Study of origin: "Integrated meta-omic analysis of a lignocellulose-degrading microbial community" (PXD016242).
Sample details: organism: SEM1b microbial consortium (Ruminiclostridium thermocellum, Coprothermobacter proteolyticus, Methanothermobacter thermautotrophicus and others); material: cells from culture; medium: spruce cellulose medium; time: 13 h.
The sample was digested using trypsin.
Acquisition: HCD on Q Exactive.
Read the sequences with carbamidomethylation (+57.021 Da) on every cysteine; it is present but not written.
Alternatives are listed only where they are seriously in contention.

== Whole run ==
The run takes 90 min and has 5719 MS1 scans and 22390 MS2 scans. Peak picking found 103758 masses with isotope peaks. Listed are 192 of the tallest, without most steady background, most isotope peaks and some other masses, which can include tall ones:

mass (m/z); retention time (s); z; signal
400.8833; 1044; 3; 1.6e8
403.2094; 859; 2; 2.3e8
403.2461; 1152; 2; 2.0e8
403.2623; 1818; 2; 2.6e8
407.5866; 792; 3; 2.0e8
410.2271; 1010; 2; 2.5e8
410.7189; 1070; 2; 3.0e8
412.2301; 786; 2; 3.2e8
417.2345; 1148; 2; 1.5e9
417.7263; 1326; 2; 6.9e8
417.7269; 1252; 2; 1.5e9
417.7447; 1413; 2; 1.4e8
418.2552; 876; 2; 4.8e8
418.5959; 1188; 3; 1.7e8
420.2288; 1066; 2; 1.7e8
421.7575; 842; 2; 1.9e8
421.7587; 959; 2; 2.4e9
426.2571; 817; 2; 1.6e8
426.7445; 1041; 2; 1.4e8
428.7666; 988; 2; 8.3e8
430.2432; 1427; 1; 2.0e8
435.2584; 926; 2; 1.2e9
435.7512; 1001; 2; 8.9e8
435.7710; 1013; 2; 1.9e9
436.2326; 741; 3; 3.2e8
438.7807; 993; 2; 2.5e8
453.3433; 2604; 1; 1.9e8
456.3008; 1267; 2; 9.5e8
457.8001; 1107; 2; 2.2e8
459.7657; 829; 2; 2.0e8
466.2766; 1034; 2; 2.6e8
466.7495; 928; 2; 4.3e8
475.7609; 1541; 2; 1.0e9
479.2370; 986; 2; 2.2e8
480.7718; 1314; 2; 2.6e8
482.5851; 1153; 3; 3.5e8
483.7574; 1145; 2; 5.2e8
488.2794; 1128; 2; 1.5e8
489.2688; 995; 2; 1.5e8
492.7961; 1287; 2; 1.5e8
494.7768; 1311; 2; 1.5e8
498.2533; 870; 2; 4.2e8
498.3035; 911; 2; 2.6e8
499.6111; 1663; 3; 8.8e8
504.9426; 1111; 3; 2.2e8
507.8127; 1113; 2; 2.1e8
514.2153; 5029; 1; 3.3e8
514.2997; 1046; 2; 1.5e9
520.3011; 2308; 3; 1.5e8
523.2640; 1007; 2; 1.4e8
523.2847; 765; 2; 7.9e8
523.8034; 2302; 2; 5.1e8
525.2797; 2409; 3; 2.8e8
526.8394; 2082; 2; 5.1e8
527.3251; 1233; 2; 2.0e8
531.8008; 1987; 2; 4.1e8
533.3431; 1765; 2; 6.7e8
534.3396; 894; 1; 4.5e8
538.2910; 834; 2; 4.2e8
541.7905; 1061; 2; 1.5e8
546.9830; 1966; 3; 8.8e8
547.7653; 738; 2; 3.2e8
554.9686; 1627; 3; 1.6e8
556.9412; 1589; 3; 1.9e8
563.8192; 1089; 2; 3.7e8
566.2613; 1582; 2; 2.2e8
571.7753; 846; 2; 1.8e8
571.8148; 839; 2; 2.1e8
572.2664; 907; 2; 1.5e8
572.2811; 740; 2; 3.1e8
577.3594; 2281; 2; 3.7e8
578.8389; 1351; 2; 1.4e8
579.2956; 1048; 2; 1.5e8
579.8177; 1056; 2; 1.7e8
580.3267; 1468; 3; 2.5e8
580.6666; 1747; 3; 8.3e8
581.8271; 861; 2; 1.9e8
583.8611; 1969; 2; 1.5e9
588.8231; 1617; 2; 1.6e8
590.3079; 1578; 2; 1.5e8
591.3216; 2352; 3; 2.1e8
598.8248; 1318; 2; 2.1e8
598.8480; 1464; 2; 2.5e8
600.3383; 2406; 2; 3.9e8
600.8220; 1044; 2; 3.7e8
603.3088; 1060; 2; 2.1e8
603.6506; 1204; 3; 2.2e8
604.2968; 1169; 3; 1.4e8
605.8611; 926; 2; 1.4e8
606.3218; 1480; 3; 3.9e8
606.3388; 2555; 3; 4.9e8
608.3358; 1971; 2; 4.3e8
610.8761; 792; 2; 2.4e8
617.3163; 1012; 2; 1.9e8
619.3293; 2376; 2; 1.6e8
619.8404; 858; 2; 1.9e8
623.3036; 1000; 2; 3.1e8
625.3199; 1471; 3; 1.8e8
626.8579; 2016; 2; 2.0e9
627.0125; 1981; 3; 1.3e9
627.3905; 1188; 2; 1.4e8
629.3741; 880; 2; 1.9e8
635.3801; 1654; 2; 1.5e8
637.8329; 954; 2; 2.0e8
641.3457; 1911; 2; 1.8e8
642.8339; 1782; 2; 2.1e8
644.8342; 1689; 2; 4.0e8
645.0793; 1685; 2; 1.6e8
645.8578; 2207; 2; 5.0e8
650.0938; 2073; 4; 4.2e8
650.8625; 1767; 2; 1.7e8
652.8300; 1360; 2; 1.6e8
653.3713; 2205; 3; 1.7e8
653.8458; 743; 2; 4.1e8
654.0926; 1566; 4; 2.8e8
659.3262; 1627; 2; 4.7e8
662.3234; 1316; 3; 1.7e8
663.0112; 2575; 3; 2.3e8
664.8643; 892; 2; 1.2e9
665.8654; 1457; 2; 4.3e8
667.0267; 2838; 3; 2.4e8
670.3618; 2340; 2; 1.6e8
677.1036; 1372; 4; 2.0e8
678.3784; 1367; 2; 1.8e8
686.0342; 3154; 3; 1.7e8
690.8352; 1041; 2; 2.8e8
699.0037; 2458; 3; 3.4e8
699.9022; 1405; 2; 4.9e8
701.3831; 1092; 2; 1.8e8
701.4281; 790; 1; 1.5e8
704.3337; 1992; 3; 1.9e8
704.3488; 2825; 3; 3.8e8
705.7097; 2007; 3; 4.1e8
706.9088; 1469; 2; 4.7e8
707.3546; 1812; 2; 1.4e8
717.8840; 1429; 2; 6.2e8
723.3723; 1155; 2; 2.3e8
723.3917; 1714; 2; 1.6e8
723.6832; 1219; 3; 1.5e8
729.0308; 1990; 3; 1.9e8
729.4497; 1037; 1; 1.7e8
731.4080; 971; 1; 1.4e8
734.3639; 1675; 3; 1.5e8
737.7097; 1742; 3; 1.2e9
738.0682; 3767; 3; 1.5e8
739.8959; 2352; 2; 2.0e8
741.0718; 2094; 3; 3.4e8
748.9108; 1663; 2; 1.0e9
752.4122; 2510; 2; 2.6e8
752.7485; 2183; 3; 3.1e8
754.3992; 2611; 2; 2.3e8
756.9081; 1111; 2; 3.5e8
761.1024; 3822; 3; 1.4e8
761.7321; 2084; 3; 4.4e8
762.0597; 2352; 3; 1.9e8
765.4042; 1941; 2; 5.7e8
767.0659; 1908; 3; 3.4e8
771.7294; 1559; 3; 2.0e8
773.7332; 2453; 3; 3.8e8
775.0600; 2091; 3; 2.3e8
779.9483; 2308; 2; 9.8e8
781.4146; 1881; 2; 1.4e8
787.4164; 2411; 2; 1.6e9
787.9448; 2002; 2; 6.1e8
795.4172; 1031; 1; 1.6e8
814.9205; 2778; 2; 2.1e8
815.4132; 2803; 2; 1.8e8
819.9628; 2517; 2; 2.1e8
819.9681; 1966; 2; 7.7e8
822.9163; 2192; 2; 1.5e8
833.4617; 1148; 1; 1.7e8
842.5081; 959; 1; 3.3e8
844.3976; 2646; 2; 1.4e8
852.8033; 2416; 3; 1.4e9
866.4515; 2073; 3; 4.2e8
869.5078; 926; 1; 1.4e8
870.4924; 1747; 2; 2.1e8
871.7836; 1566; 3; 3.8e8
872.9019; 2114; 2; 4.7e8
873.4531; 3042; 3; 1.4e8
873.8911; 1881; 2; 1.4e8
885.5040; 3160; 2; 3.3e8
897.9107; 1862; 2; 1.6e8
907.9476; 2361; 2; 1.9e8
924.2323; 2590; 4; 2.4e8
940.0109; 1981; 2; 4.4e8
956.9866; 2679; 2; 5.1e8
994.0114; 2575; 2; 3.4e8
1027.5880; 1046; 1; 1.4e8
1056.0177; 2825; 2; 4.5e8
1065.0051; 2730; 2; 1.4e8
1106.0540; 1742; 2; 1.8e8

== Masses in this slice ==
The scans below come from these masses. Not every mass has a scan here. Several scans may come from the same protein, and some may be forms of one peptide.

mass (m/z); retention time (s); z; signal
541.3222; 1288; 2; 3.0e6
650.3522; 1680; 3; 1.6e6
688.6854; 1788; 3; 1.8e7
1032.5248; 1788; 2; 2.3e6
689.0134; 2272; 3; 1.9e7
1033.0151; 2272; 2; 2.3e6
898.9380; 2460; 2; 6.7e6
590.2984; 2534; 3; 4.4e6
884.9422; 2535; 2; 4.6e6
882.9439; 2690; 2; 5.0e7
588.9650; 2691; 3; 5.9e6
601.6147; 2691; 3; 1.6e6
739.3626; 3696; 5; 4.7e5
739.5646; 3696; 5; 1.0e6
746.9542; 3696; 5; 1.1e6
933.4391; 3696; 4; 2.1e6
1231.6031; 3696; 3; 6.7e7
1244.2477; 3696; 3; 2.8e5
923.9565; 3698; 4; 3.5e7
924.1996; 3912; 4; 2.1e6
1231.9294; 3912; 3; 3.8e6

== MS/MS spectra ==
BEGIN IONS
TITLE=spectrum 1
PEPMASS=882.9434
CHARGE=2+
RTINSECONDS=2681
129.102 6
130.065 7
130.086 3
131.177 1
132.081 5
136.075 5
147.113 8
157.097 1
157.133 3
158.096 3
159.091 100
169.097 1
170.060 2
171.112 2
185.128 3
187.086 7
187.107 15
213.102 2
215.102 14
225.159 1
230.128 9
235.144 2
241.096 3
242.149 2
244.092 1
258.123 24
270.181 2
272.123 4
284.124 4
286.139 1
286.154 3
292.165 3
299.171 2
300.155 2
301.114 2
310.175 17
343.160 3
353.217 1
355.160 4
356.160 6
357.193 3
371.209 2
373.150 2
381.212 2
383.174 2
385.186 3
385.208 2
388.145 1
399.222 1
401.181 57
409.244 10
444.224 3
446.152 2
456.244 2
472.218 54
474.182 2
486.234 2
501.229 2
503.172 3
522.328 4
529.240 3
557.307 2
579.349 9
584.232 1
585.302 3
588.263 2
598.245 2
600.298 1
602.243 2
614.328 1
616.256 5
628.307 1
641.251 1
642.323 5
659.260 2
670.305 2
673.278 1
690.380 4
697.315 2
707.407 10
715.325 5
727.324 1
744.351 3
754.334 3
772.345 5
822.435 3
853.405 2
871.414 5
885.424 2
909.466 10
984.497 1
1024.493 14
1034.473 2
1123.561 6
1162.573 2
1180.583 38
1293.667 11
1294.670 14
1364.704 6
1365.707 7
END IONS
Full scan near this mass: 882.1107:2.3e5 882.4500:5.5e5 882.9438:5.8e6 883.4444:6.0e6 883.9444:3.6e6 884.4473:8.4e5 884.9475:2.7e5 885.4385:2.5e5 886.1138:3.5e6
Fragment assignments: 147.113 [y1], 310.175 [y2], 409.244 [y3], 522.328 [y4], 579.349 [y5], 707.407 [y6], 822.435 [y7], 909.466 [y8], 1024.493 [y9], 1123.561 [y10], 1180.583 [y11], 1293.667 [y12], 1364.704 [y13], 215.102 [b2], 401.181 [b3], 472.218 [b4], 585.302 [b5], 642.323 [b6], 129.102 [y1-H2O], 130.086 [y1-NH3], 292.165 [y2-H2O], 690.380 [y6-NH3], 1162.573 [y11-H2O], 383.174 [b3-H2O], 187.107 [a2], 444.224 [a4], 557.307 [a5], 614.328 [a6], 157.097 [GV internal], 157.133 [AI-CO internal], 171.112 [IG internal], 185.128 [AI internal], 230.128 [WA-CO internal], 242.149 [AIG internal], 244.092 [DQ internal], 258.123 [WA internal], 270.181 [IGV internal], 272.123 [GVD internal], 286.154 [VW internal], 299.171 [QGL internal], 301.114 [DQG internal], 357.193 [VWA internal], 371.209 [WAI internal], 385.208 [IGVD internal], 388.145 [SDQG internal], 446.152 [DSDQ internal], 136.075 [imm(Y)], 159.091 [imm(W)], 1294.670 [y12 isotope], 1365.707 [y13 isotope]
Best match: DVWAIGVDSDQGLVYK 99%

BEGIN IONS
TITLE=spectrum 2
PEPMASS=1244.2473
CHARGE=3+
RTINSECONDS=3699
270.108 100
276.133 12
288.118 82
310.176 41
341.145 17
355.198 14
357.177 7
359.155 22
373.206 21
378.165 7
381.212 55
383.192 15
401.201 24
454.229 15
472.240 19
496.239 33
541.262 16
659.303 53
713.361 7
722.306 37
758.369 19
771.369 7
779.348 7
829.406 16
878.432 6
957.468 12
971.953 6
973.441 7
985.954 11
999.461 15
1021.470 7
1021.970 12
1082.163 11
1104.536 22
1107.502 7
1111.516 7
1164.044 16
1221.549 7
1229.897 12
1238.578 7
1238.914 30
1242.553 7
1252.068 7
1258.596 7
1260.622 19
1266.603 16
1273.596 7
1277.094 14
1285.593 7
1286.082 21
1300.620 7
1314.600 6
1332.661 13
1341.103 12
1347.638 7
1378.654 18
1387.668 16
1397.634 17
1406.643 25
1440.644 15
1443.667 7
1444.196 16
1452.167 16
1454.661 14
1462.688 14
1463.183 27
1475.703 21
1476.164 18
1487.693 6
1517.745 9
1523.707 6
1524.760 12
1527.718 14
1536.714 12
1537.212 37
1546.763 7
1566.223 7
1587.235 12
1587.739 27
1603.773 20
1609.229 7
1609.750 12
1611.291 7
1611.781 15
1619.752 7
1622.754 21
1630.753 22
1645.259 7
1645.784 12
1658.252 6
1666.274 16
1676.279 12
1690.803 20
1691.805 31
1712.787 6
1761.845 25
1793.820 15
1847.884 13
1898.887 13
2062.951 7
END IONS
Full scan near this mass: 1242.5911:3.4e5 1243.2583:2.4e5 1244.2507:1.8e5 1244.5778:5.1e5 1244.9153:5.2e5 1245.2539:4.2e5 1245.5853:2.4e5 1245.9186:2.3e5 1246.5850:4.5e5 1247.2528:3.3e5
Fragment assignments: 310.176 [y2], 381.212 [y3], 496.239 [y4], 659.303 [y5], 758.369 [y6], 829.406 [y7], 957.468 [y8], 1104.536 [y9], 1260.622 [y11], 1475.703 [y14], 1546.763 [y15], 1603.773 [y16], 1690.803 [y17], 1761.845 [y18], 1898.887 [y19], 1462.688 [y28^2], 288.118 [b3], 401.201 [b4], 472.240 [b5], 1536.714 [b31^2], 1397.634 [y27-NH3^2], 270.108 [b3-H2O], 383.192 [b4-H2O], 454.229 [b5-H2O], 541.262 [b6-H2O], 1273.596 [b13-NH3], 1378.654 [b28-H2O^2], 1527.718 [b31-H2O^2], 1609.229 [b32-H2O^2], 1609.750 [b32-NH3^2], 373.206 [a4], 1238.578 [parent-NH3^3], 276.133 [FQ internal], 378.165 [VYD internal], 1463.183 [y28^2 isotope], 1537.212 [b31^2 isotope], 1691.805 [y17 isotope]
Best match: GTEIASTFLNQGADIIYHASGASGAGVFQAVYDAYK with a potassium ion in place of a proton (+37.956 Da); the site is not settled 90%

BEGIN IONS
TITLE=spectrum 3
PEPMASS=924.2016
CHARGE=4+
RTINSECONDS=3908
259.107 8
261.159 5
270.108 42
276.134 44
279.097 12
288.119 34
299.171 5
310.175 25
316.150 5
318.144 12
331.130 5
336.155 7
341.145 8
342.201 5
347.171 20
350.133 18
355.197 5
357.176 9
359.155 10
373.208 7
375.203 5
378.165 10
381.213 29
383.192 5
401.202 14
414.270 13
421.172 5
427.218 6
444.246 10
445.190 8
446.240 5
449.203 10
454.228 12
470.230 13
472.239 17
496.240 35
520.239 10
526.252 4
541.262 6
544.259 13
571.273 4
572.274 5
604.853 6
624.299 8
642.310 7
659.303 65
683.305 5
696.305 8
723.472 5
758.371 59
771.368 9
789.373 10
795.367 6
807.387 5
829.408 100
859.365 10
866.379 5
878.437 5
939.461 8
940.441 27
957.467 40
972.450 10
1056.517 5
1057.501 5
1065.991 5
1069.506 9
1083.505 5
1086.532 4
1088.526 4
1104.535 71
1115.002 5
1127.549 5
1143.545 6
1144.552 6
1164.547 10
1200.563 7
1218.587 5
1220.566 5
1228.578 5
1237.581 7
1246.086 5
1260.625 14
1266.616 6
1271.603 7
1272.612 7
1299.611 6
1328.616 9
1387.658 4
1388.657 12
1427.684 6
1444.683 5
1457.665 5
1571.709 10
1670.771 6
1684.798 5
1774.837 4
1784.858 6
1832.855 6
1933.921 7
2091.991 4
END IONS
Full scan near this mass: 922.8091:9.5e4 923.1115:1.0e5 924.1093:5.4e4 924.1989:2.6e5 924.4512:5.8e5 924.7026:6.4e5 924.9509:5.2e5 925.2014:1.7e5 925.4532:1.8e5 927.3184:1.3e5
Fragment assignments: 310.175 [y2], 381.213 [y3], 496.240 [y4], 659.303 [y5], 758.371 [y6], 829.408 [y7], 957.467 [y8], 1104.535 [y9], 1260.625 [y11], 1387.658 [y27^2], 288.119 [b3], 401.202 [b4], 472.239 [b5], 807.387 [b8], 1220.566 [b12], 1246.086 [b26^2], 939.461 [y8-H2O], 940.441 [y8-NH3], 470.230 [y8-H2O^2], 1086.532 [y9-H2O], 544.259 [y9-NH3^2], 270.108 [b3-H2O], 383.192 [b4-H2O], 454.228 [b5-H2O], 541.262 [b6-H2O], 642.310 [b7-H2O], 789.373 [b8-H2O], 1065.991 [b21-NH3^2], 373.208 [a4], 444.246 [a5], 261.159 [FL internal], 276.134 [FQ internal], 279.097 [YD internal], 299.171 [QAV internal], 318.144 [STF-H2O internal], 336.155 [STF internal], 342.201 [DII internal], 347.171 [FQA internal], 350.133 [YDA internal], 357.176 [LN(deam)Q internal], 375.203 [VFQ internal], 378.165 [VYD internal], 446.240 [VFQA internal], 449.203 [AVYD internal]
Best match: GTEIASTFLN(deam)QGADIIYHASGASGAGVFQAVYDAYK 30%; alternatively GTEIASTFLNQ(deam)GADIIYHASGASGAGVFQAVYDAYK 25%; alternatively GTEIASTFLNQGADIIYHASGASGAGVFQAVYDAYK isolated at M+1 15%; alternatively another sequence or form 30%

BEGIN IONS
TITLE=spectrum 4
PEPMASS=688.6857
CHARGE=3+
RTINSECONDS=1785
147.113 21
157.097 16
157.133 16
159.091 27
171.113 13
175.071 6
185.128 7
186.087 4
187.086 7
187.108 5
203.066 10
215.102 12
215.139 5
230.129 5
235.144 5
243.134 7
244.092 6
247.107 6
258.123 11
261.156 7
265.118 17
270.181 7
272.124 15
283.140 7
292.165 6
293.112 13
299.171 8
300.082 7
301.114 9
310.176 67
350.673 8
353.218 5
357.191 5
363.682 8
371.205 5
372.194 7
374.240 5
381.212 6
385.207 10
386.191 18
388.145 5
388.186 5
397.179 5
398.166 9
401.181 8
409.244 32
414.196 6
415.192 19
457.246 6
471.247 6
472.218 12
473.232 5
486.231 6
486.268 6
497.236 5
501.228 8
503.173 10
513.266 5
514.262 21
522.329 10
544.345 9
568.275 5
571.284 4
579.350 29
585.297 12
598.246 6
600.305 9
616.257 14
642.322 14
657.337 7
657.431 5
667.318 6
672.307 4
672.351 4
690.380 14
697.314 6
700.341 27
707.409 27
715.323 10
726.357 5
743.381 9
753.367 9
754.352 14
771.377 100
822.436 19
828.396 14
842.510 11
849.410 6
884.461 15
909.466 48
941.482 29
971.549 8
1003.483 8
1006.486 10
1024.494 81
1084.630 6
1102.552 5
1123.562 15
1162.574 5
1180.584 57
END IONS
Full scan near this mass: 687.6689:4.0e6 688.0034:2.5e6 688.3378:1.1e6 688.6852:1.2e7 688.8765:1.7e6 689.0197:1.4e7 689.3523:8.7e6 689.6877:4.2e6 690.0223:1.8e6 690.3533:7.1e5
Compared with scan 1, the neutral mass is about 299.16 Da heavier. Recurring here: scan 1's y4, y5, y6, y7, y8, y9, y10 and y11. Shifted by that mass: scan 1's b2 to 514.262 (b5 here), b3 to 700.341 (b6 here), b4 to 771.377 (b7 here), b5 to 884.461 (b8 here), b6 to 941.482 (b9 here).
Fragment assignments: 147.113 [y1], 310.176 [y2], 409.244 [y3], 522.329 [y4], 579.350 [y5], 707.409 [y6], 822.436 [y7], 909.466 [y8], 1024.494 [y9], 1123.562 [y10], 1180.584 [y11], 415.192 [b4], 514.262 [b5], 700.341 [b6], 350.673 [b6^2], 771.377 [b7], 386.191 [b7^2], 884.461 [b8], 941.482 [b9], 471.247 [b9^2], 828.396 [b16^2], 292.165 [y2-H2O], 690.380 [y6-NH3], 1006.486 [y9-H2O], 1162.574 [y11-H2O], 283.140 [b3-NH3], 397.179 [b4-H2O], 398.166 [b4-NH3], 497.236 [b5-NH3], 753.367 [b7-H2O], 754.352 [b7-NH3], 486.268 [a5], 743.381 [a7], 157.097 [GV internal], 157.133 [AI-CO internal], 171.113 [IG internal], 175.071 [DS-CO internal], 185.128 [AI internal], 186.087 [QG internal], 187.108 [DV-CO internal], 203.066 [DS internal], 215.102 [DV internal], 230.129 [WA-CO internal], 244.092 [DQ internal], 258.123 [WA internal], 270.181 [IGV internal], 272.124 [GVD internal], 299.171 [QGL internal], 301.114 [DQG internal], 357.191 [VWA internal], 371.205 [WAI internal], 385.207 [IGVD internal], 388.145 [SDQG internal], 401.181 [DVW internal], 414.196 [DQGL internal], 472.218 [DVWA internal], 159.091 [imm(W)]
Best match: NGKDVWAIGVDSDQGLVYK 99%

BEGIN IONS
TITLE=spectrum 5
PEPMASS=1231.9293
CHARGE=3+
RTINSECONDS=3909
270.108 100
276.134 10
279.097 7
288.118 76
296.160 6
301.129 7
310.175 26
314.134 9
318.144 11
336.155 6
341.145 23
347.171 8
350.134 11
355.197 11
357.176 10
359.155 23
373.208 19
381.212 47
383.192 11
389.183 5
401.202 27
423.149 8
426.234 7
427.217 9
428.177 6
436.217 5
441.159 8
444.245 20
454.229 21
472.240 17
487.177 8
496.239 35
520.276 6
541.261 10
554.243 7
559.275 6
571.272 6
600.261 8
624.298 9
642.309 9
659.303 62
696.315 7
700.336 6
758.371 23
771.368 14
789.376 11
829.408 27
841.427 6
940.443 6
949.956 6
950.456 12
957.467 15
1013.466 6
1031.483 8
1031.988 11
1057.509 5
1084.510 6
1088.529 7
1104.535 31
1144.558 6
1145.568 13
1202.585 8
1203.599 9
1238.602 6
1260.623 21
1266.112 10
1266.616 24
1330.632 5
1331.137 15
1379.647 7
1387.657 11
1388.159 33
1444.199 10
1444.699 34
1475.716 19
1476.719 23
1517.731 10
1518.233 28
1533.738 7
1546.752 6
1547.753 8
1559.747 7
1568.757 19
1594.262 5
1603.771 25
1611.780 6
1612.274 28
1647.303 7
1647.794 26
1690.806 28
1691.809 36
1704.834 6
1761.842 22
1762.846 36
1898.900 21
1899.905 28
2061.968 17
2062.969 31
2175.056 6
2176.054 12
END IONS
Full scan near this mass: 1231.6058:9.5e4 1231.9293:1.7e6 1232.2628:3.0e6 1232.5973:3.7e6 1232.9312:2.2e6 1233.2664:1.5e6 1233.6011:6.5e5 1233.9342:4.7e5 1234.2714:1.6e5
Compared with scan 2, this peptide measures about 36.95 Da lighter. The peaks in common include scan 2's y9, y11, y14, y15, y16, y17, y18 and y19. Moved by the same mass, divided by the ion's charge: scan 2's b31^2 to 1518.233, y28^2 to 1444.199.
Fragment assignments: 310.175 [y2], 381.212 [y3], 496.239 [y4], 659.303 [y5], 758.371 [y6], 829.408 [y7], 957.467 [y8], 1104.535 [y9], 1203.599 [y10], 1260.623 [y11], 1475.716 [y14], 1546.752 [y15], 1603.771 [y16], 1690.806 [y17], 1761.842 [y18], 1898.900 [y19], 949.956 [y19^2], 2061.968 [y20], 1031.483 [y20^2], 2175.056 [y21], 1266.112 [y25^2], 1330.632 [y26^2], 1387.657 [y27^2], 1444.199 [y28^2], 1517.731 [y29^2], 1611.780 [y31^2], 1647.303 [y32^2], 288.118 [b3], 401.202 [b4], 472.240 [b5], 559.275 [b6], 1518.233 [b31^2], 940.443 [y8-NH3], 1559.747 [y30-NH3^2], 270.108 [b3-H2O], 383.192 [b4-H2O], 454.229 [b5-H2O], 541.261 [b6-H2O], 642.309 [b7-H2O], 789.376 [b8-H2O], 373.208 [a4], 444.245 [a5], 276.134 [FQ internal], 279.097 [YD internal], 301.129 [YH internal], 318.144 [STF-H2O internal], 336.155 [STF internal], 347.171 [FQA internal], 350.134 [YDA internal], 357.176 [LNQ(deam) internal], 950.456 [y19^2 isotope], 1031.988 [y20^2 isotope], 1266.616 [y25^2 isotope], 1331.137 [y26^2 isotope], 1388.159 [y27^2 isotope], 1476.719 [y14 isotope], 1547.753 [y15 isotope], 1691.809 [y17 isotope], 1762.846 [y18 isotope], 1899.905 [y19 isotope], 2062.969 [y20 isotope], 2176.054 [y21 isotope]
Best match: GTEIASTFLNQ(deam)GADIIYHASGASGAGVFQAVYDAYK 80%; alternatively GTEIASTFLN(deam)QGADIIYHASGASGAGVFQAVYDAYK 10%

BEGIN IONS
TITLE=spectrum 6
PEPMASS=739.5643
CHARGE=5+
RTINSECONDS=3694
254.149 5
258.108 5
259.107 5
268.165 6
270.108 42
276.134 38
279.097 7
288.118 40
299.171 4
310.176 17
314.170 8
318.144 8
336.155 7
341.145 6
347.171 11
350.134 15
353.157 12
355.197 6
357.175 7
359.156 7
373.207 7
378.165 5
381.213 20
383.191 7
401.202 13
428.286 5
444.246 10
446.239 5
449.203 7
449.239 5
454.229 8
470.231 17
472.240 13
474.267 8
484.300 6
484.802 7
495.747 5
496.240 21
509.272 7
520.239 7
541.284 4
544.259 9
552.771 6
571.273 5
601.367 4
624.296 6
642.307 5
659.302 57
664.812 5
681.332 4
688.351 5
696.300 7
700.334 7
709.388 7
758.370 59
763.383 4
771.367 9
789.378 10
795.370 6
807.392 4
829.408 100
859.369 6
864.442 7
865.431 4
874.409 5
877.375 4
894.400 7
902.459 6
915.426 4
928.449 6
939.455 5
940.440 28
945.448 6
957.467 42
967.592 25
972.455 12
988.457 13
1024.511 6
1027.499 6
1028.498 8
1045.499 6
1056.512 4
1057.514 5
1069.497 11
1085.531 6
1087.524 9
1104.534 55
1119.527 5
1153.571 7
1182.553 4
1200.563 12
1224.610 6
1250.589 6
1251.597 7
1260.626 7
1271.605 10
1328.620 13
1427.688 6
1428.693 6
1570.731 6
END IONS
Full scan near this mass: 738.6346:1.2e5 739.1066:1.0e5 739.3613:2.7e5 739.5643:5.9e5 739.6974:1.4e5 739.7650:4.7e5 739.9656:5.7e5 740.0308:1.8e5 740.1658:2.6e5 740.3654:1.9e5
Fragment assignments: 310.176 [y2], 381.213 [y3], 496.240 [y4], 659.302 [y5], 758.370 [y6], 829.408 [y7], 957.467 [y8], 1104.534 [y9], 552.771 [y9^2], 1260.626 [y11], 763.383 [y22^3], 288.118 [b3], 401.202 [b4], 472.240 [b5], 807.392 [b8], 939.455 [y8-H2O], 940.440 [y8-NH3], 470.231 [y8-H2O^2], 544.259 [y9-NH3^2], 270.108 [b3-H2O], 383.191 [b4-H2O], 454.229 [b5-H2O], 642.307 [b7-H2O], 789.378 [b8-H2O], 902.459 [b9-H2O], 373.207 [a4], 444.246 [a5], 276.134 [FQ internal], 279.097 [YD internal], 299.171 [QAV internal], 314.170 [EIA internal], 318.144 [STF-H2O internal], 336.155 [STF internal], 347.171 [FQA internal], 350.134 [YDA internal], 353.157 [HASG internal], 357.175 [GADI internal], 378.165 [VYD internal], 446.239 [VFQA internal], 449.203 [AVYD internal], 449.239 [STFL internal]
Best match: GTEIASTFLNQGADIIYHASGASGAGVFQAVYDAYK isolated at M+1 85%; alternatively another sequence or form 15%

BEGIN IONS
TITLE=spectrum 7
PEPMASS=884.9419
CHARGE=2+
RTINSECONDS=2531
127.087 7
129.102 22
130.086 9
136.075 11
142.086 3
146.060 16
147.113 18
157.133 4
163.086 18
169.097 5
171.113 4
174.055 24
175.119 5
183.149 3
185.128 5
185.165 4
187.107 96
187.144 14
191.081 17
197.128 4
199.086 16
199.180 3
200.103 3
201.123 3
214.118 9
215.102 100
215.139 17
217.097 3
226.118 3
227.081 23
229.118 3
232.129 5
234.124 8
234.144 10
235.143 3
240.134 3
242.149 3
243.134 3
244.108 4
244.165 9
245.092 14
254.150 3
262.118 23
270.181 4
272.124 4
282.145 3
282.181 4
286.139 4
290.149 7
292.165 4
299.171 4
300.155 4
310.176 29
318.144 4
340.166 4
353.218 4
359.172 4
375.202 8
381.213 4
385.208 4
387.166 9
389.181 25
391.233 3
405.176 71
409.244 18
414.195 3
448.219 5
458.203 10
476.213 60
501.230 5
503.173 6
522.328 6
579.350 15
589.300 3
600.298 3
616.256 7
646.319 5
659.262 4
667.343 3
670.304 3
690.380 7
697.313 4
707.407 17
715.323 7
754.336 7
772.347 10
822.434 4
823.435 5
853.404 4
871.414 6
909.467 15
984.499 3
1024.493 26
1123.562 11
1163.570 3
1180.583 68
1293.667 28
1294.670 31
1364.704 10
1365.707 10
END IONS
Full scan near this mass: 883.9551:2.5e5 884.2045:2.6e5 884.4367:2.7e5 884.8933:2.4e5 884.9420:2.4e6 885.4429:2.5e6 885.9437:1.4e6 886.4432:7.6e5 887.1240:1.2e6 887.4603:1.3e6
Relative to scan 1, the neutral mass is about 4.00 Da heavier. The peaks in common include that scan's y6, y7, y8, y9, y10, y11, y12 and y13. Shifted by that mass: that scan's b3 to 405.176, b4 to 476.213, b5 to 589.300, b6 to 646.319.
Fragment assignments: 147.113 [y1], 310.176 [y2], 409.244 [y3], 522.328 [y4], 579.350 [y5], 707.407 [y6], 822.434 [y7], 909.467 [y8], 1024.493 [y9], 1123.562 [y10], 1180.583 [y11], 1293.667 [y12], 1364.704 [y13], 215.102 [b2], 405.176 [b3], 476.213 [b4], 589.300 [b5], 646.319 [b6], 129.102 [y1-H2O], 130.086 [y1-NH3], 292.165 [y2-H2O], 391.233 [y3-H2O], 690.380 [y6-NH3], 387.166 [b3-H2O], 458.203 [b4-H2O], 187.107 [a2], 448.219 [a4], 157.133 [AI-CO internal], 171.113 [IG internal], 185.128 [AI internal], 234.124 [W(kyn)A-CO internal], 242.149 [AIG internal], 262.118 [W(kyn)A internal], 270.181 [IGV internal], 272.124 [GVD internal], 290.149 [VW(kyn) internal], 299.171 [QGL internal], 375.202 [W(kyn)AI internal], 385.208 [IGVD internal], 414.195 [DQGL internal], 136.075 [imm(Y)], 1294.670 [y12 isotope], 1365.707 [y13 isotope]
Best match: DVW(kyn)AIGVDSDQGLVYK 90%

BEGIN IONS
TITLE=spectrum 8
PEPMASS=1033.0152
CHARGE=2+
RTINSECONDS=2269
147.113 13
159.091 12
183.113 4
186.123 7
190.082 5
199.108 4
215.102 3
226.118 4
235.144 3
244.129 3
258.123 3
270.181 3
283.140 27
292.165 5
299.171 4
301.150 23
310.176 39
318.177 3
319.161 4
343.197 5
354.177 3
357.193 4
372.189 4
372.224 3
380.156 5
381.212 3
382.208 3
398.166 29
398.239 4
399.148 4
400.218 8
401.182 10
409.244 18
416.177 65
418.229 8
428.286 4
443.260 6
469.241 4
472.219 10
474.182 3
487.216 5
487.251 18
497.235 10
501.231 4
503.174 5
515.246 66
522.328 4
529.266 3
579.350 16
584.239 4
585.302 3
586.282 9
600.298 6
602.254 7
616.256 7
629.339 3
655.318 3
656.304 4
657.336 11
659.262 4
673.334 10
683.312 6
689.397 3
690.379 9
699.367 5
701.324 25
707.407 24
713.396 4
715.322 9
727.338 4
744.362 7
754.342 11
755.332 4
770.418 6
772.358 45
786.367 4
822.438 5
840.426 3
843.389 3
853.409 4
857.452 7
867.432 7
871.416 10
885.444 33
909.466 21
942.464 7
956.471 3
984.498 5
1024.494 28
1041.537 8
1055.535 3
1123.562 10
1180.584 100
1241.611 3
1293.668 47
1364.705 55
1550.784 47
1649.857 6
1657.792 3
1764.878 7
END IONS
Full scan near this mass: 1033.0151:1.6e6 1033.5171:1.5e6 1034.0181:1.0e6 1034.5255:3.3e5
Relative to scan 4, the neutral mass is about 0.98 Da heavier. Shared peaks include scan 4's y4, y5, y6, y7, y8, y9, y10 and y11. Moved by the same mass: scan 4's b4 to 416.177, b5 to 515.246, b6 to 701.324, b7 to 772.358, b8 to 885.444.
Fragment assignments: 147.113 [y1], 310.176 [y2], 409.244 [y3], 522.328 [y4], 579.350 [y5], 707.407 [y6], 822.438 [y7], 909.466 [y8], 1024.494 [y9], 1123.562 [y10], 1180.584 [y11], 1293.668 [y12], 1364.705 [y13], 1550.784 [y14], 1649.857 [y15], 1764.878 [y16], 301.150 [b3], 416.177 [b4], 515.246 [b5], 701.324 [b6], 772.358 [b7], 885.444 [b8], 942.464 [b9], 1041.537 [b10], 292.165 [y2-H2O], 690.379 [y6-NH3], 283.140 [b3-H2O], 398.166 [b4-H2O], 399.148 [b4-NH3], 497.235 [b5-H2O], 683.312 [b6-H2O], 755.332 [b7-NH3], 867.432 [b8-H2O], 487.251 [a5], 673.334 [a6], 744.362 [a7], 857.452 [a8], 186.123 [GK internal], 215.102 [DV internal], 244.129 [KD internal], 258.123 [WA internal], 270.181 [IGV internal], 299.171 [QGL internal], 343.197 [KDV internal], 357.193 [VWA internal], 398.239 [QGLV internal], 400.218 [GKDV internal], 401.182 [DVW internal], 472.219 [DVWA internal], 159.091 [imm(W)]
Best match: N(deam)GKDVWAIGVDSDQGLVYK 90%

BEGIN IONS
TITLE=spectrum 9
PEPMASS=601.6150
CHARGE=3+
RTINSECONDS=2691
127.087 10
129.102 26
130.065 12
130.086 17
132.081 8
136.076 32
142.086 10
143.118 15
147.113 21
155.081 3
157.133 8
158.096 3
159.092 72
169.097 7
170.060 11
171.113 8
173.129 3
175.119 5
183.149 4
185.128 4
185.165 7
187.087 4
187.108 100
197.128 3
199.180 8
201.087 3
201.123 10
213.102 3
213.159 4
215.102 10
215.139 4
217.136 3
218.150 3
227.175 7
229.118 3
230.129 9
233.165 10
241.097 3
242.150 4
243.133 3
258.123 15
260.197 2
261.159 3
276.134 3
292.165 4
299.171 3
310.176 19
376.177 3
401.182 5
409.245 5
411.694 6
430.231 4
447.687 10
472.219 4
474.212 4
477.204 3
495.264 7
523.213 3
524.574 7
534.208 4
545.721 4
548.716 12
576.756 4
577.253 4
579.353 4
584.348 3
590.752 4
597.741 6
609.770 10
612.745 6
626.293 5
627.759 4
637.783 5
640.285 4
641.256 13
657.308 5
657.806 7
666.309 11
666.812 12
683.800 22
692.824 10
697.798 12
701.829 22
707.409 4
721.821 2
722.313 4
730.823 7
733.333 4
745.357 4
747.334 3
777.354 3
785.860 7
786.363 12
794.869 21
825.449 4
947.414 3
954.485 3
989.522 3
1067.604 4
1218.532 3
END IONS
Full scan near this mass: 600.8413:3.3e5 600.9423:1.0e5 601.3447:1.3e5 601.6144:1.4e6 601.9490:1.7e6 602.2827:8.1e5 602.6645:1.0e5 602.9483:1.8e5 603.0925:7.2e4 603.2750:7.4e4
Relative to scan 1, the neutral mass is about 37.95 Da heavier. The peaks in common include scan 1's b2, b3, b4, y1, y2, y3, y5 and y6. Moved by the same mass: scan 1's y8 to 947.414, y11 to 1218.532.
Fragment assignments: 147.113 [y1], 310.176 [y2], 409.245 [y3], 579.353 [y5], 707.409 [y6], 947.414 [y8], 474.212 [y8^2], 1218.532 [y11], 609.770 [y11^2], 666.309 [y12^2], 701.829 [y13^2], 794.869 [y14^2], 215.102 [b2], 401.182 [b3], 472.219 [b4], 129.102 [y1-H2O], 130.086 [y1-NH3], 292.165 [y2-H2O], 523.213 [y9-NH3^2], 657.308 [y12-H2O^2], 692.824 [y13-H2O^2], 785.860 [y14-H2O^2], 786.363 [y14-NH3^2], 187.108 [a2], 143.118 [IG-CO internal], 157.133 [AI-CO internal], 171.113 [IG internal], 185.128 [AI internal], 185.165 [LV-CO internal], 213.159 [LV internal], 230.129 [WA-CO internal], 242.150 [AIG internal], 258.123 [WA internal], 299.171 [QGL internal], 136.076 [imm(Y)], 159.092 [imm(W)], 657.806 [y12-H2O^2 isotope], 666.812 [y12^2 isotope]
Best match: DVWAIGVDSDQGLVYK + a calcium ion in place of two protons (+37.947 Da) (site open) 90%

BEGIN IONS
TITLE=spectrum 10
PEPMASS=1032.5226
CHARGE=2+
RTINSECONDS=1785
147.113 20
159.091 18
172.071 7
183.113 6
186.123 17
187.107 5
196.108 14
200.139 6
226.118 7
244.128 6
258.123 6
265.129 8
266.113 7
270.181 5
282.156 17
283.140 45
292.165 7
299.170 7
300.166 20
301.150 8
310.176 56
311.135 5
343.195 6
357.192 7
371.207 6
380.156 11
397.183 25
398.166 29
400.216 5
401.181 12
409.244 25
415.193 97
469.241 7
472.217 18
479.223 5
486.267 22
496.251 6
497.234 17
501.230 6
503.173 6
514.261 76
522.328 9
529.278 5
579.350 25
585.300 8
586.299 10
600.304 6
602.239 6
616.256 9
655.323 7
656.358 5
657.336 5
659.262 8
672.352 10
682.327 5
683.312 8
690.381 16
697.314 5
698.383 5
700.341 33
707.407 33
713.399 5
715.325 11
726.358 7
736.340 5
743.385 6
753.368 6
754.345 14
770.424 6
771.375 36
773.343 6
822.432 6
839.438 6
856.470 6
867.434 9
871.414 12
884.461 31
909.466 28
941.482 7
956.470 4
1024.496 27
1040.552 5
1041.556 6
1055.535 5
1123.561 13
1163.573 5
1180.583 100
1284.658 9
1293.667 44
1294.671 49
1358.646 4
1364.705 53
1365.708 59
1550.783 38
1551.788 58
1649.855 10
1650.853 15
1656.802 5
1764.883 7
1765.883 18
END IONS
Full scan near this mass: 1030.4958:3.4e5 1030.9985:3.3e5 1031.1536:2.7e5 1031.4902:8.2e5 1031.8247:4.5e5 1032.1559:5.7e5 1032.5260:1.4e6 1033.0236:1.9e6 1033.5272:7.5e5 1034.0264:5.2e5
The same neutral mass as scan 4, at another charge and at about the same time. The peaks in common include that scan's y4, y5, y6, y7, y8, y9, y10 and y11.
Fragment assignments: 147.113 [y1], 310.176 [y2], 409.244 [y3], 522.328 [y4], 579.350 [y5], 707.407 [y6], 822.432 [y7], 909.466 [y8], 1024.496 [y9], 1123.561 [y10], 1180.583 [y11], 1293.667 [y12], 1364.705 [y13], 1550.783 [y14], 1649.855 [y15], 1764.883 [y16], 172.071 [b2], 300.166 [b3], 415.193 [b4], 514.261 [b5], 700.341 [b6], 771.375 [b7], 884.461 [b8], 941.482 [b9], 1040.552 [b10], 292.165 [y2-H2O], 690.381 [y6-NH3], 282.156 [b3-H2O], 283.140 [b3-NH3], 397.183 [b4-H2O], 398.166 [b4-NH3], 496.251 [b5-H2O], 497.234 [b5-NH3], 682.327 [b6-H2O], 683.312 [b6-NH3], 753.368 [b7-H2O], 754.345 [b7-NH3], 867.434 [b8-NH3], 486.267 [a5], 743.385 [a7], 856.470 [a8], 186.123 [GK internal], 244.128 [KD internal], 258.123 [WA internal], 270.181 [IGV internal], 299.170 [QGL internal], 301.150 [GKD internal], 343.195 [KDV internal], 357.192 [VWA internal], 371.207 [WAI internal], 400.216 [GKDV internal], 401.181 [DVW internal], 472.217 [DVWA internal], 529.278 [KDVW internal], 159.091 [imm(W)], 1041.556 [b10 isotope], 1294.671 [y12 isotope], 1365.708 [y13 isotope], 1551.788 [y14 isotope], 1650.853 [y15 isotope]
Best match: NGKDVWAIGVDSDQGLVYK 99%

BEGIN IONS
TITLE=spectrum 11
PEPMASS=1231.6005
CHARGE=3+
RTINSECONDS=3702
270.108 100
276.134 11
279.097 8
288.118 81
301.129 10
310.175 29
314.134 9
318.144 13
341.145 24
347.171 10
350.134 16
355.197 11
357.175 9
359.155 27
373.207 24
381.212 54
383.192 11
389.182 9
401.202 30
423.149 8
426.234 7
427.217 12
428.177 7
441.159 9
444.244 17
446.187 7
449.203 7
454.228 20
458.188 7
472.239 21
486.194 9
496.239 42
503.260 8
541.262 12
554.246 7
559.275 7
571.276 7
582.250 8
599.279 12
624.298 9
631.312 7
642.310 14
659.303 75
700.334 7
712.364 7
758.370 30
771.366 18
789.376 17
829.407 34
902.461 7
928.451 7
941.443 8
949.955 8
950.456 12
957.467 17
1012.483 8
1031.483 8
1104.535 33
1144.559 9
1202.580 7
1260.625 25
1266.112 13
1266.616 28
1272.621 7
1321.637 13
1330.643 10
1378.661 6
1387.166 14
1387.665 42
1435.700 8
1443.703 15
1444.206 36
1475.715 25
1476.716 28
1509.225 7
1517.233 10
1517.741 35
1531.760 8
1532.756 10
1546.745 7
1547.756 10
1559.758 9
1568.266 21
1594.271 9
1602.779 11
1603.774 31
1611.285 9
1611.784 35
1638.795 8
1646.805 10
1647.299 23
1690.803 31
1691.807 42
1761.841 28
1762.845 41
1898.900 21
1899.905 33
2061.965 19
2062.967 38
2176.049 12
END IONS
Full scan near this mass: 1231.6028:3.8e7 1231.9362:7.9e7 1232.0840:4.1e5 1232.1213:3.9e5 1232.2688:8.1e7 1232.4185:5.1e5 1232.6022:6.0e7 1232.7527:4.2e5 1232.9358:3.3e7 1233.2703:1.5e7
Compared with scan 2, this peptide measures about 37.94 Da lighter. The peaks in common include that scan's y9, y11, y14, y15, y16, y17, y18 and y19. Moved by the same mass, divided by the ion's charge: that scan's b31^2 to 1517.741, y28^2 to 1443.703.
Fragment assignments: 310.175 [y2], 381.212 [y3], 496.239 [y4], 659.303 [y5], 758.370 [y6], 829.407 [y7], 957.467 [y8], 1104.535 [y9], 1260.625 [y11], 1475.715 [y14], 1546.745 [y15], 1603.774 [y16], 1690.803 [y17], 1761.841 [y18], 1898.900 [y19], 949.955 [y19^2], 2061.965 [y20], 1031.483 [y20^2], 1144.559 [y22^2], 1266.112 [y25^2], 1387.166 [y27^2], 1443.703 [y28^2], 1517.233 [y29^2], 1611.285 [y31^2], 1646.805 [y32^2], 288.118 [b3], 401.202 [b4], 472.239 [b5], 559.275 [b6], 1517.741 [b31^2], 941.443 [y19-NH3^2], 1321.637 [y26-NH3^2], 1378.661 [y27-NH3^2], 1602.779 [y31-NH3^2], 270.108 [b3-H2O], 383.192 [b4-H2O], 454.228 [b5-H2O], 541.262 [b6-H2O], 642.310 [b7-H2O], 789.376 [b8-H2O], 902.461 [b9-H2O], 1272.621 [b13-H2O], 1509.225 [b31-NH3^2], 373.207 [a4], 444.244 [a5], 276.134 [FQ internal], 279.097 [YD internal], 301.129 [YH internal], 347.171 [FQA internal], 350.134 [YDA internal], 357.175 [GADI internal], 449.203 [AVYD internal], 503.260 [FLNQ internal], 950.456 [y19^2 isotope], 1266.616 [y25^2 isotope], 1387.665 [y27^2 isotope], 1444.206 [y28^2 isotope], 1476.716 [y14 isotope], 1547.756 [y15 isotope], 1647.299 [y32^2 isotope], 1691.807 [y17 isotope], 1762.845 [y18 isotope], 1899.905 [y19 isotope], 2062.967 [y20 isotope]
Best match: GTEIASTFLNQGADIIYHASGASGAGVFQAVYDAYK 99%

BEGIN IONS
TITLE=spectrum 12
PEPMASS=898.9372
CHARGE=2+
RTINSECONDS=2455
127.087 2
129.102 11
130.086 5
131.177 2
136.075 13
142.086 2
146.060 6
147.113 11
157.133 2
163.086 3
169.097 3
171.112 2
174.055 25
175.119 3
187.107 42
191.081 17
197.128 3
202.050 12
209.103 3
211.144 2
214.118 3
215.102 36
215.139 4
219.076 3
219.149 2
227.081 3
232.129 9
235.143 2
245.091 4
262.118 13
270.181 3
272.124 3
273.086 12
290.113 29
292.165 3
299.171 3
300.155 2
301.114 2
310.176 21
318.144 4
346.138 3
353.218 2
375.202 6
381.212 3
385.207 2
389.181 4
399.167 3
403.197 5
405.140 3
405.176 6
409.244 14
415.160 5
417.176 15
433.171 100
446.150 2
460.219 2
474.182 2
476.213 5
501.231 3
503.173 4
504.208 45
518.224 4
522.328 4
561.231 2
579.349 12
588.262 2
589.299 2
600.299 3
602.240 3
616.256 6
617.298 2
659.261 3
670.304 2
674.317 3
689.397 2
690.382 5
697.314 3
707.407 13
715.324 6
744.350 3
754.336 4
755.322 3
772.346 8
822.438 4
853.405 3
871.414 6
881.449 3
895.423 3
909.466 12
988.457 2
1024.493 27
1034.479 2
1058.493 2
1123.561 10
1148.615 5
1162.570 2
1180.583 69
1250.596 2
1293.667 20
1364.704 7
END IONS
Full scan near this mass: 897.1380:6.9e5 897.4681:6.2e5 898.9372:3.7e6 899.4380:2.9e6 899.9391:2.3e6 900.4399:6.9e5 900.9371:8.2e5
Against scan 1, this peptide measures about 31.99 Da heavier. Recurring here: scan 1's y6, y7, y8, y9, y10, y11, y12 and y13. Moved by the same mass: scan 1's b3 to 433.171, b4 to 504.208, b5 to 617.298, b6 to 674.317.
Fragment assignments: 147.113 [y1], 310.176 [y2], 409.244 [y3], 522.328 [y4], 579.349 [y5], 707.407 [y6], 822.438 [y7], 909.466 [y8], 1024.493 [y9], 1123.561 [y10], 1180.583 [y11], 1293.667 [y12], 1364.704 [y13], 215.102 [b2], 433.171 [b3], 504.208 [b4], 617.298 [b5], 674.317 [b6], 129.102 [y1-H2O], 130.086 [y1-NH3], 292.165 [y2-H2O], 690.382 [y6-NH3], 1162.570 [y11-H2O], 415.160 [b3-H2O], 187.107 [a2], 405.176 [a3], 476.213 [a4], 589.299 [a5], 171.112 [IG internal], 262.118 [W(diox)A-CO internal], 270.181 [IGV internal], 272.124 [GVD internal], 290.113 [W(diox)A internal], 299.171 [QGL internal], 301.114 [DQG internal], 318.144 [VW(diox) internal], 385.207 [IGVD internal], 389.181 [VW(diox)A internal], 403.197 [W(diox)AI internal], 446.150 [DSDQ internal], 460.219 [W(diox)AIG internal], 136.075 [imm(Y)]
Best match: DVW(diox)AIGVDSDQGLVYK 90%

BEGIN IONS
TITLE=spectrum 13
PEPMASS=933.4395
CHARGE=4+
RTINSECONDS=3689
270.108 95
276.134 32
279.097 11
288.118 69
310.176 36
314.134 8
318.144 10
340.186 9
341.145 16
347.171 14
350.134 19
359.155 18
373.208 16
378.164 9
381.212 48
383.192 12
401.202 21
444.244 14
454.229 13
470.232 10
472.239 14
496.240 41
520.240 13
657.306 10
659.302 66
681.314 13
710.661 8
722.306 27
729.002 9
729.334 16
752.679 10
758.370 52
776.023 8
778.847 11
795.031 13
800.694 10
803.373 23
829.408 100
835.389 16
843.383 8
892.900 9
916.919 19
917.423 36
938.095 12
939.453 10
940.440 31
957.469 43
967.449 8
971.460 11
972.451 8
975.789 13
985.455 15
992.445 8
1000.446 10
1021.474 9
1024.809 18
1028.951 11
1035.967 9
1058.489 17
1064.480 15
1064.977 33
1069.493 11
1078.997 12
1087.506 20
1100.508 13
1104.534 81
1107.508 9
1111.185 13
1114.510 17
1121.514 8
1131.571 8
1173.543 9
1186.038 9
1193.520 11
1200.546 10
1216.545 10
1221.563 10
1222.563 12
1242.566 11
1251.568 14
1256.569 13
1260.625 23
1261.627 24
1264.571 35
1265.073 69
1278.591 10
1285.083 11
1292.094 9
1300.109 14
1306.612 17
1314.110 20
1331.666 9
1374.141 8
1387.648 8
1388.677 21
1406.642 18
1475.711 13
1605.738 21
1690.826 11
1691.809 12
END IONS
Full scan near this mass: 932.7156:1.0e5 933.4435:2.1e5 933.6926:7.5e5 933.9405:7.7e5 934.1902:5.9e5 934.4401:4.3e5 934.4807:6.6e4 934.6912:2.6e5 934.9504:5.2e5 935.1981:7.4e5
Compared with scan 11, this peptide measures about 37.95 Da heavier. Shared peaks include scan 11's y4, y5, y6, y7, y8, y9, y11 and y14. Moved by the same mass, divided by the ion's charge: that scan's y25^2 to 1285.083.
Fragment assignments: 310.176 [y2], 381.212 [y3], 496.240 [y4], 659.302 [y5], 758.370 [y6], 829.408 [y7], 957.469 [y8], 1104.534 [y9], 1260.625 [y11], 1331.666 [y12], 1388.677 [y13], 1475.711 [y14], 1256.569 [y24^2], 1285.083 [y25^2], 288.118 [b3], 401.202 [b4], 472.239 [b5], 985.455 [b18^2], 1064.480 [b20^2], 1200.546 [b24^2], 1264.571 [b26^2], 1314.110 [b27^2], 1387.648 [b28^2], 939.453 [y8-H2O], 940.440 [y8-NH3], 470.232 [y8-H2O^2], 1087.506 [y9-NH3], 270.108 [b3-H2O], 383.192 [b4-H2O], 454.229 [b5-H2O], 373.208 [a4], 444.244 [a5], 276.134 [FQ internal], 279.097 [YD internal], 347.171 [FQA internal], 350.134 [YDA internal], 378.164 [VYD internal], 1064.977 [b20^2 isotope], 1261.627 [y11 isotope], 1265.073 [b26^2 isotope]
Best match: GTEIASTFLNQGADIIYHASGASGAGVFQAVYDAYK with a calcium ion in place of two protons (+37.947 Da); the site is not settled 90%

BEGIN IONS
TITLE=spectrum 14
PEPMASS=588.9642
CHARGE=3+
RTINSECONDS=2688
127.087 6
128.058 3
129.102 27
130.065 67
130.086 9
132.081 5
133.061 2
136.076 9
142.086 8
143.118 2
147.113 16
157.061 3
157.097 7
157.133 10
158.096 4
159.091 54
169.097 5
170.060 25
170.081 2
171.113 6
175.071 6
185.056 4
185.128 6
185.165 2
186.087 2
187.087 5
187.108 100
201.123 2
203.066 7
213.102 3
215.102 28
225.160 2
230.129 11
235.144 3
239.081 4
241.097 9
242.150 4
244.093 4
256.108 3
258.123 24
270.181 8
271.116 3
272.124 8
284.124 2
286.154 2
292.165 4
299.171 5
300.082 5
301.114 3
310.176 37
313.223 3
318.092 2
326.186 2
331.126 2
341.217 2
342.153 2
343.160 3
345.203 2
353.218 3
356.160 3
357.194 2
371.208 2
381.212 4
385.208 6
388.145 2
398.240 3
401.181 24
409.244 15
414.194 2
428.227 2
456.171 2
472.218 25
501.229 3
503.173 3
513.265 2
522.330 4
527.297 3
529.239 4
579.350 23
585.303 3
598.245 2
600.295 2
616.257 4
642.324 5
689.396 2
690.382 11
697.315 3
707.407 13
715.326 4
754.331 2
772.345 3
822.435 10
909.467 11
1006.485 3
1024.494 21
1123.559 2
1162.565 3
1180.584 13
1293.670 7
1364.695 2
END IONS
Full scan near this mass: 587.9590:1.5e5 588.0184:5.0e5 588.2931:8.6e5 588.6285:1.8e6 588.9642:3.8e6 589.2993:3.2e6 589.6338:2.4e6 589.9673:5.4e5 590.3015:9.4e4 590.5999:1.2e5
Same neutral mass as scan 1, at another charge and at about the same time. Recurring here: that scan's y6, y7, y8, y9, y10, y11, y12 and y13.
Fragment assignments: 147.113 [y1], 310.176 [y2], 409.244 [y3], 522.330 [y4], 579.350 [y5], 707.407 [y6], 822.435 [y7], 909.467 [y8], 1024.494 [y9], 1123.559 [y10], 1180.584 [y11], 1293.670 [y12], 1364.695 [y13], 215.102 [b2], 401.181 [b3], 472.218 [b4], 585.303 [b5], 642.324 [b6], 129.102 [y1-H2O], 130.086 [y1-NH3], 292.165 [y2-H2O], 690.382 [y6-NH3], 1006.485 [y9-H2O], 1162.565 [y11-H2O], 187.108 [a2], 143.118 [IG-CO internal], 157.097 [GV internal], 157.133 [AI-CO internal], 171.113 [IG internal], 175.071 [DS-CO internal], 185.056 [DS-H2O internal], 185.128 [AI internal], 186.087 [QG internal], 203.066 [DS internal], 230.129 [WA-CO internal], 242.150 [AIG internal], 244.093 [DQ internal], 258.123 [WA internal], 270.181 [IGV internal], 272.124 [GVD internal], 286.154 [VW internal], 299.171 [QGL internal], 300.082 [DSD-H2O internal], 301.114 [DQG internal], 318.092 [DSD internal], 331.126 [SDQ internal], 341.217 [AIGV internal], 357.194 [VWA internal], 371.208 [WAI internal], 385.208 [IGVD internal], 388.145 [SDQG internal], 398.240 [QGLV internal], 428.227 [WAIG internal], 136.076 [imm(Y)], 159.091 [imm(W)]
Best match: DVWAIGVDSDQGLVYK 99%

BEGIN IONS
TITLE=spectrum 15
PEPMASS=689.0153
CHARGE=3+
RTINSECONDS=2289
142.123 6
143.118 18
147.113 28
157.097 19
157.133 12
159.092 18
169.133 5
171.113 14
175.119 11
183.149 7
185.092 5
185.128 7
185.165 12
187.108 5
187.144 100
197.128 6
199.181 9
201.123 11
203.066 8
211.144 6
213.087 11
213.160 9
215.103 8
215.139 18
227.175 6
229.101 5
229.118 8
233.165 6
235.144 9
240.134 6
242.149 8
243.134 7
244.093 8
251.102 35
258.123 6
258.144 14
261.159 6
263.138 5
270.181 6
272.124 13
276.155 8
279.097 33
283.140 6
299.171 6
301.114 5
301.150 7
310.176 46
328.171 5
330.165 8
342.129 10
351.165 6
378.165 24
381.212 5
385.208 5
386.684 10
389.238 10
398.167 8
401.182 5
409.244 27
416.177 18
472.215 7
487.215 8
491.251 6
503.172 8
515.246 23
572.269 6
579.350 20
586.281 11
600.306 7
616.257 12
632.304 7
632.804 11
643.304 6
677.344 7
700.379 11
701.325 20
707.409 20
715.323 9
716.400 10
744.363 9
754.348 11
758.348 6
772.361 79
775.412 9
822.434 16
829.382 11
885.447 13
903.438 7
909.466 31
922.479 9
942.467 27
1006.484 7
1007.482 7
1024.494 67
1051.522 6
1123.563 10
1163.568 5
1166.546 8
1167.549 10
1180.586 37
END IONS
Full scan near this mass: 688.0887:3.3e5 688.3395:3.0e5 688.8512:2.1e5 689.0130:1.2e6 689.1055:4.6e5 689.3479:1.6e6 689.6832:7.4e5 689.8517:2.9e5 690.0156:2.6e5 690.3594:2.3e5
The same neutral mass as scan 8, at another charge and at about the same time. The peaks in common include that scan's y3, y5, y6, y7, y8, y9, y10 and y11.
Fragment assignments: 147.113 [y1], 310.176 [y2], 409.244 [y3], 579.350 [y5], 707.409 [y6], 822.434 [y7], 909.466 [y8], 1024.494 [y9], 1123.563 [y10], 1180.586 [y11], 301.150 [b3], 416.177 [b4], 515.246 [b5], 258.123 [b5^2], 701.325 [b6], 351.165 [b6^2], 772.361 [b7], 386.684 [b7^2], 885.447 [b8], 942.467 [b9], 1006.484 [y9-H2O], 1163.568 [y11-NH3], 283.140 [b3-H2O], 398.167 [b4-H2O], 754.348 [b7-H2O], 744.363 [a7], 143.118 [IG-CO internal], 157.097 [GV internal], 157.133 [AI-CO internal], 171.113 [IG internal], 185.128 [AI internal], 185.165 [LV-CO internal], 187.108 [DV-CO internal], 203.066 [DS internal], 213.160 [LV internal], 215.103 [DV internal], 235.144 [VY-CO internal], 242.149 [AIG internal], 244.093 [DQ internal], 263.138 [VY internal], 270.181 [IGV internal], 272.124 [GVD internal], 299.171 [QGL internal], 301.114 [DQG internal], 385.208 [IGVD internal], 401.182 [DVW internal], 472.215 [DVWA internal], 159.092 [imm(W)], 1007.482 [y9-H2O isotope]
Best match: N(deam)GKDVWAIGVDSDQGLVYK 98%

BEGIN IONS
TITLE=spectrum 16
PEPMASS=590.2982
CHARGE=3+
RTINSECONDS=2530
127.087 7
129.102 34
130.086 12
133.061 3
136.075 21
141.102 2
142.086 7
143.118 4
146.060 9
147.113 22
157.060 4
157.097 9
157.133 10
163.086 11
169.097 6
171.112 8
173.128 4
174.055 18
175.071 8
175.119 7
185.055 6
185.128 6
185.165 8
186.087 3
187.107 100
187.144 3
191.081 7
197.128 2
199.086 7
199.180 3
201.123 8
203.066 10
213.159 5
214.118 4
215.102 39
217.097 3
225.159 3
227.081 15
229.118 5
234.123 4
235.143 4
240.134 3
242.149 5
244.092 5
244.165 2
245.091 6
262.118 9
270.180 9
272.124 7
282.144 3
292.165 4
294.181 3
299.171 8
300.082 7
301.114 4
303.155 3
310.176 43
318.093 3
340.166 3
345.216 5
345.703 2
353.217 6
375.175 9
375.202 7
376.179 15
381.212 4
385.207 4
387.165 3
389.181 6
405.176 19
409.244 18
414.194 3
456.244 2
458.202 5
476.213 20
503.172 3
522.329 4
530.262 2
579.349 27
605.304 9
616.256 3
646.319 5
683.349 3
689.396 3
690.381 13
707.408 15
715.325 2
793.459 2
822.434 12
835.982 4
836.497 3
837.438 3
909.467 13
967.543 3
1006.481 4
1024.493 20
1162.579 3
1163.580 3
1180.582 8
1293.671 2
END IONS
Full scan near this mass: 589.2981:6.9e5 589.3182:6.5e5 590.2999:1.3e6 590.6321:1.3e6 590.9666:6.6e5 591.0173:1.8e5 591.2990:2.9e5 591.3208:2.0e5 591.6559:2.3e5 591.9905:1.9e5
The same neutral mass as scan 7, at another charge and at about the same time. Shared peaks include scan 7's y4, y5, y6, y7, y8, y9, y11 and y12.
Fragment assignments: 147.113 [y1], 310.176 [y2], 409.244 [y3], 522.329 [y4], 579.349 [y5], 707.408 [y6], 822.434 [y7], 909.467 [y8], 1024.493 [y9], 1180.582 [y11], 1293.671 [y12], 215.102 [b2], 405.176 [b3], 476.213 [b4], 646.319 [b6], 129.102 [y1-H2O], 130.086 [y1-NH3], 292.165 [y2-H2O], 690.381 [y6-NH3], 1006.481 [y9-H2O], 1162.579 [y11-H2O], 387.165 [b3-H2O], 458.202 [b4-H2O], 187.107 [a2], 143.118 [IG-CO internal], 157.097 [GV internal], 157.133 [AI-CO internal], 171.112 [IG internal], 175.071 [DS-CO internal], 185.055 [DS-H2O internal], 185.128 [AI internal], 185.165 [LV-CO internal], 186.087 [QG internal], 203.066 [DS internal], 213.159 [LV internal], 234.123 [W(kyn)A-CO internal], 242.149 [AIG internal], 244.092 [DQ internal], 262.118 [W(kyn)A internal], 270.180 [IGV internal], 272.124 [GVD internal], 299.171 [QGL internal], 300.082 [DSD-H2O internal], 301.114 [DQG internal], 318.093 [DSD internal], 375.202 [W(kyn)AI internal], 385.207 [IGVD internal], 136.075 [imm(Y)], 1163.580 [y11-H2O isotope]
Best match: DVW(kyn)AIGVDSDQGLVYK 90%

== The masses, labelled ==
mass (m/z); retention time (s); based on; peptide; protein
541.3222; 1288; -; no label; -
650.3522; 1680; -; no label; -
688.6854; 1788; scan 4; NGKDVWAIGVDSDQGLVYK; Basic membrane protein family protein (B5Y8V0)
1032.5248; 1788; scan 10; NGKDVWAIGVDSDQGLVYK; Basic membrane protein family protein (B5Y8V0)
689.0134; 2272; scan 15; N(deam)GKDVWAIGVDSDQGLVYK; Basic membrane protein family protein (B5Y8V0)
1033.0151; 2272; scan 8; N(deam)GKDVWAIGVDSDQGLVYK; Basic membrane protein family protein (B5Y8V0)
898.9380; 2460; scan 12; DVW(diox)AIGVDSDQGLVYK; Basic membrane protein family protein (B5Y8V0)
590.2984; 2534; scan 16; DVW(kyn)AIGVDSDQGLVYK; Basic membrane protein family protein (B5Y8V0)
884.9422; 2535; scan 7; DVW(kyn)AIGVDSDQGLVYK; Basic membrane protein family protein (B5Y8V0)
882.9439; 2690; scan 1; DVWAIGVDSDQGLVYK; Basic membrane protein family protein (B5Y8V0)
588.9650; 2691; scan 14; DVWAIGVDSDQGLVYK; Basic membrane protein family protein (B5Y8V0)
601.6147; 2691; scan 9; DVWAIGVDSDQGLVYK with a calcium ion in place of two protons (+37.947 Da) (unlocalised); Basic membrane protein family protein (B5Y8V0)
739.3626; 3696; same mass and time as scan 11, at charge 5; GTEIASTFLNQGADIIYHASGASGAGVFQAVYDAYK; Basic membrane protein family protein (B5Y8V0)
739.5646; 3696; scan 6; GTEIASTFLNQGADIIYHASGASGAGVFQAVYDAYK isolated at M+1; Basic membrane protein family protein (B5Y8V0)
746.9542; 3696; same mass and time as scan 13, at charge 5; GTEIASTFLNQGADIIYHASGASGAGVFQAVYDAYK and a calcium ion in place of two protons (+37.947 Da), position not fixed by the fragments; Basic membrane protein family protein (B5Y8V0)
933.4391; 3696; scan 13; GTEIASTFLNQGADIIYHASGASGAGVFQAVYDAYK with a calcium ion in place of two protons (+37.947 Da); the site is not settled; Basic membrane protein family protein (B5Y8V0)
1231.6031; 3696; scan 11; GTEIASTFLNQGADIIYHASGASGAGVFQAVYDAYK; Basic membrane protein family protein (B5Y8V0)
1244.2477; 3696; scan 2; GTEIASTFLNQGADIIYHASGASGAGVFQAVYDAYK + a potassium ion in place of a proton (+37.956 Da) (site open); Basic membrane protein family protein (B5Y8V0)
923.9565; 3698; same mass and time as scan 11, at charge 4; GTEIASTFLNQGADIIYHASGASGAGVFQAVYDAYK; Basic membrane protein family protein (B5Y8V0)
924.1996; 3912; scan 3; GTEIASTFLN(deam)QGADIIYHASGASGAGVFQAVYDAYK (only a guess); Basic membrane protein family protein (B5Y8V0), if the peptide is right
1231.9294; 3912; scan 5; GTEIASTFLNQ(deam)GADIIYHASGASGAGVFQAVYDAYK (site uncertain); Basic membrane protein family protein (B5Y8V0)

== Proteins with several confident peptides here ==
- Scans 1, 2, 4, 5, 6, 7, 8, 9, 10, 11, 12, 13, 14, 15 and 16: 3 peptides of Basic membrane protein family protein (COPRO5265_0859, B5Y8V0, Coprothermobacter proteolyticus). These scans cover residues 231-285 of its 383 residues. Scan 3 may belong here too.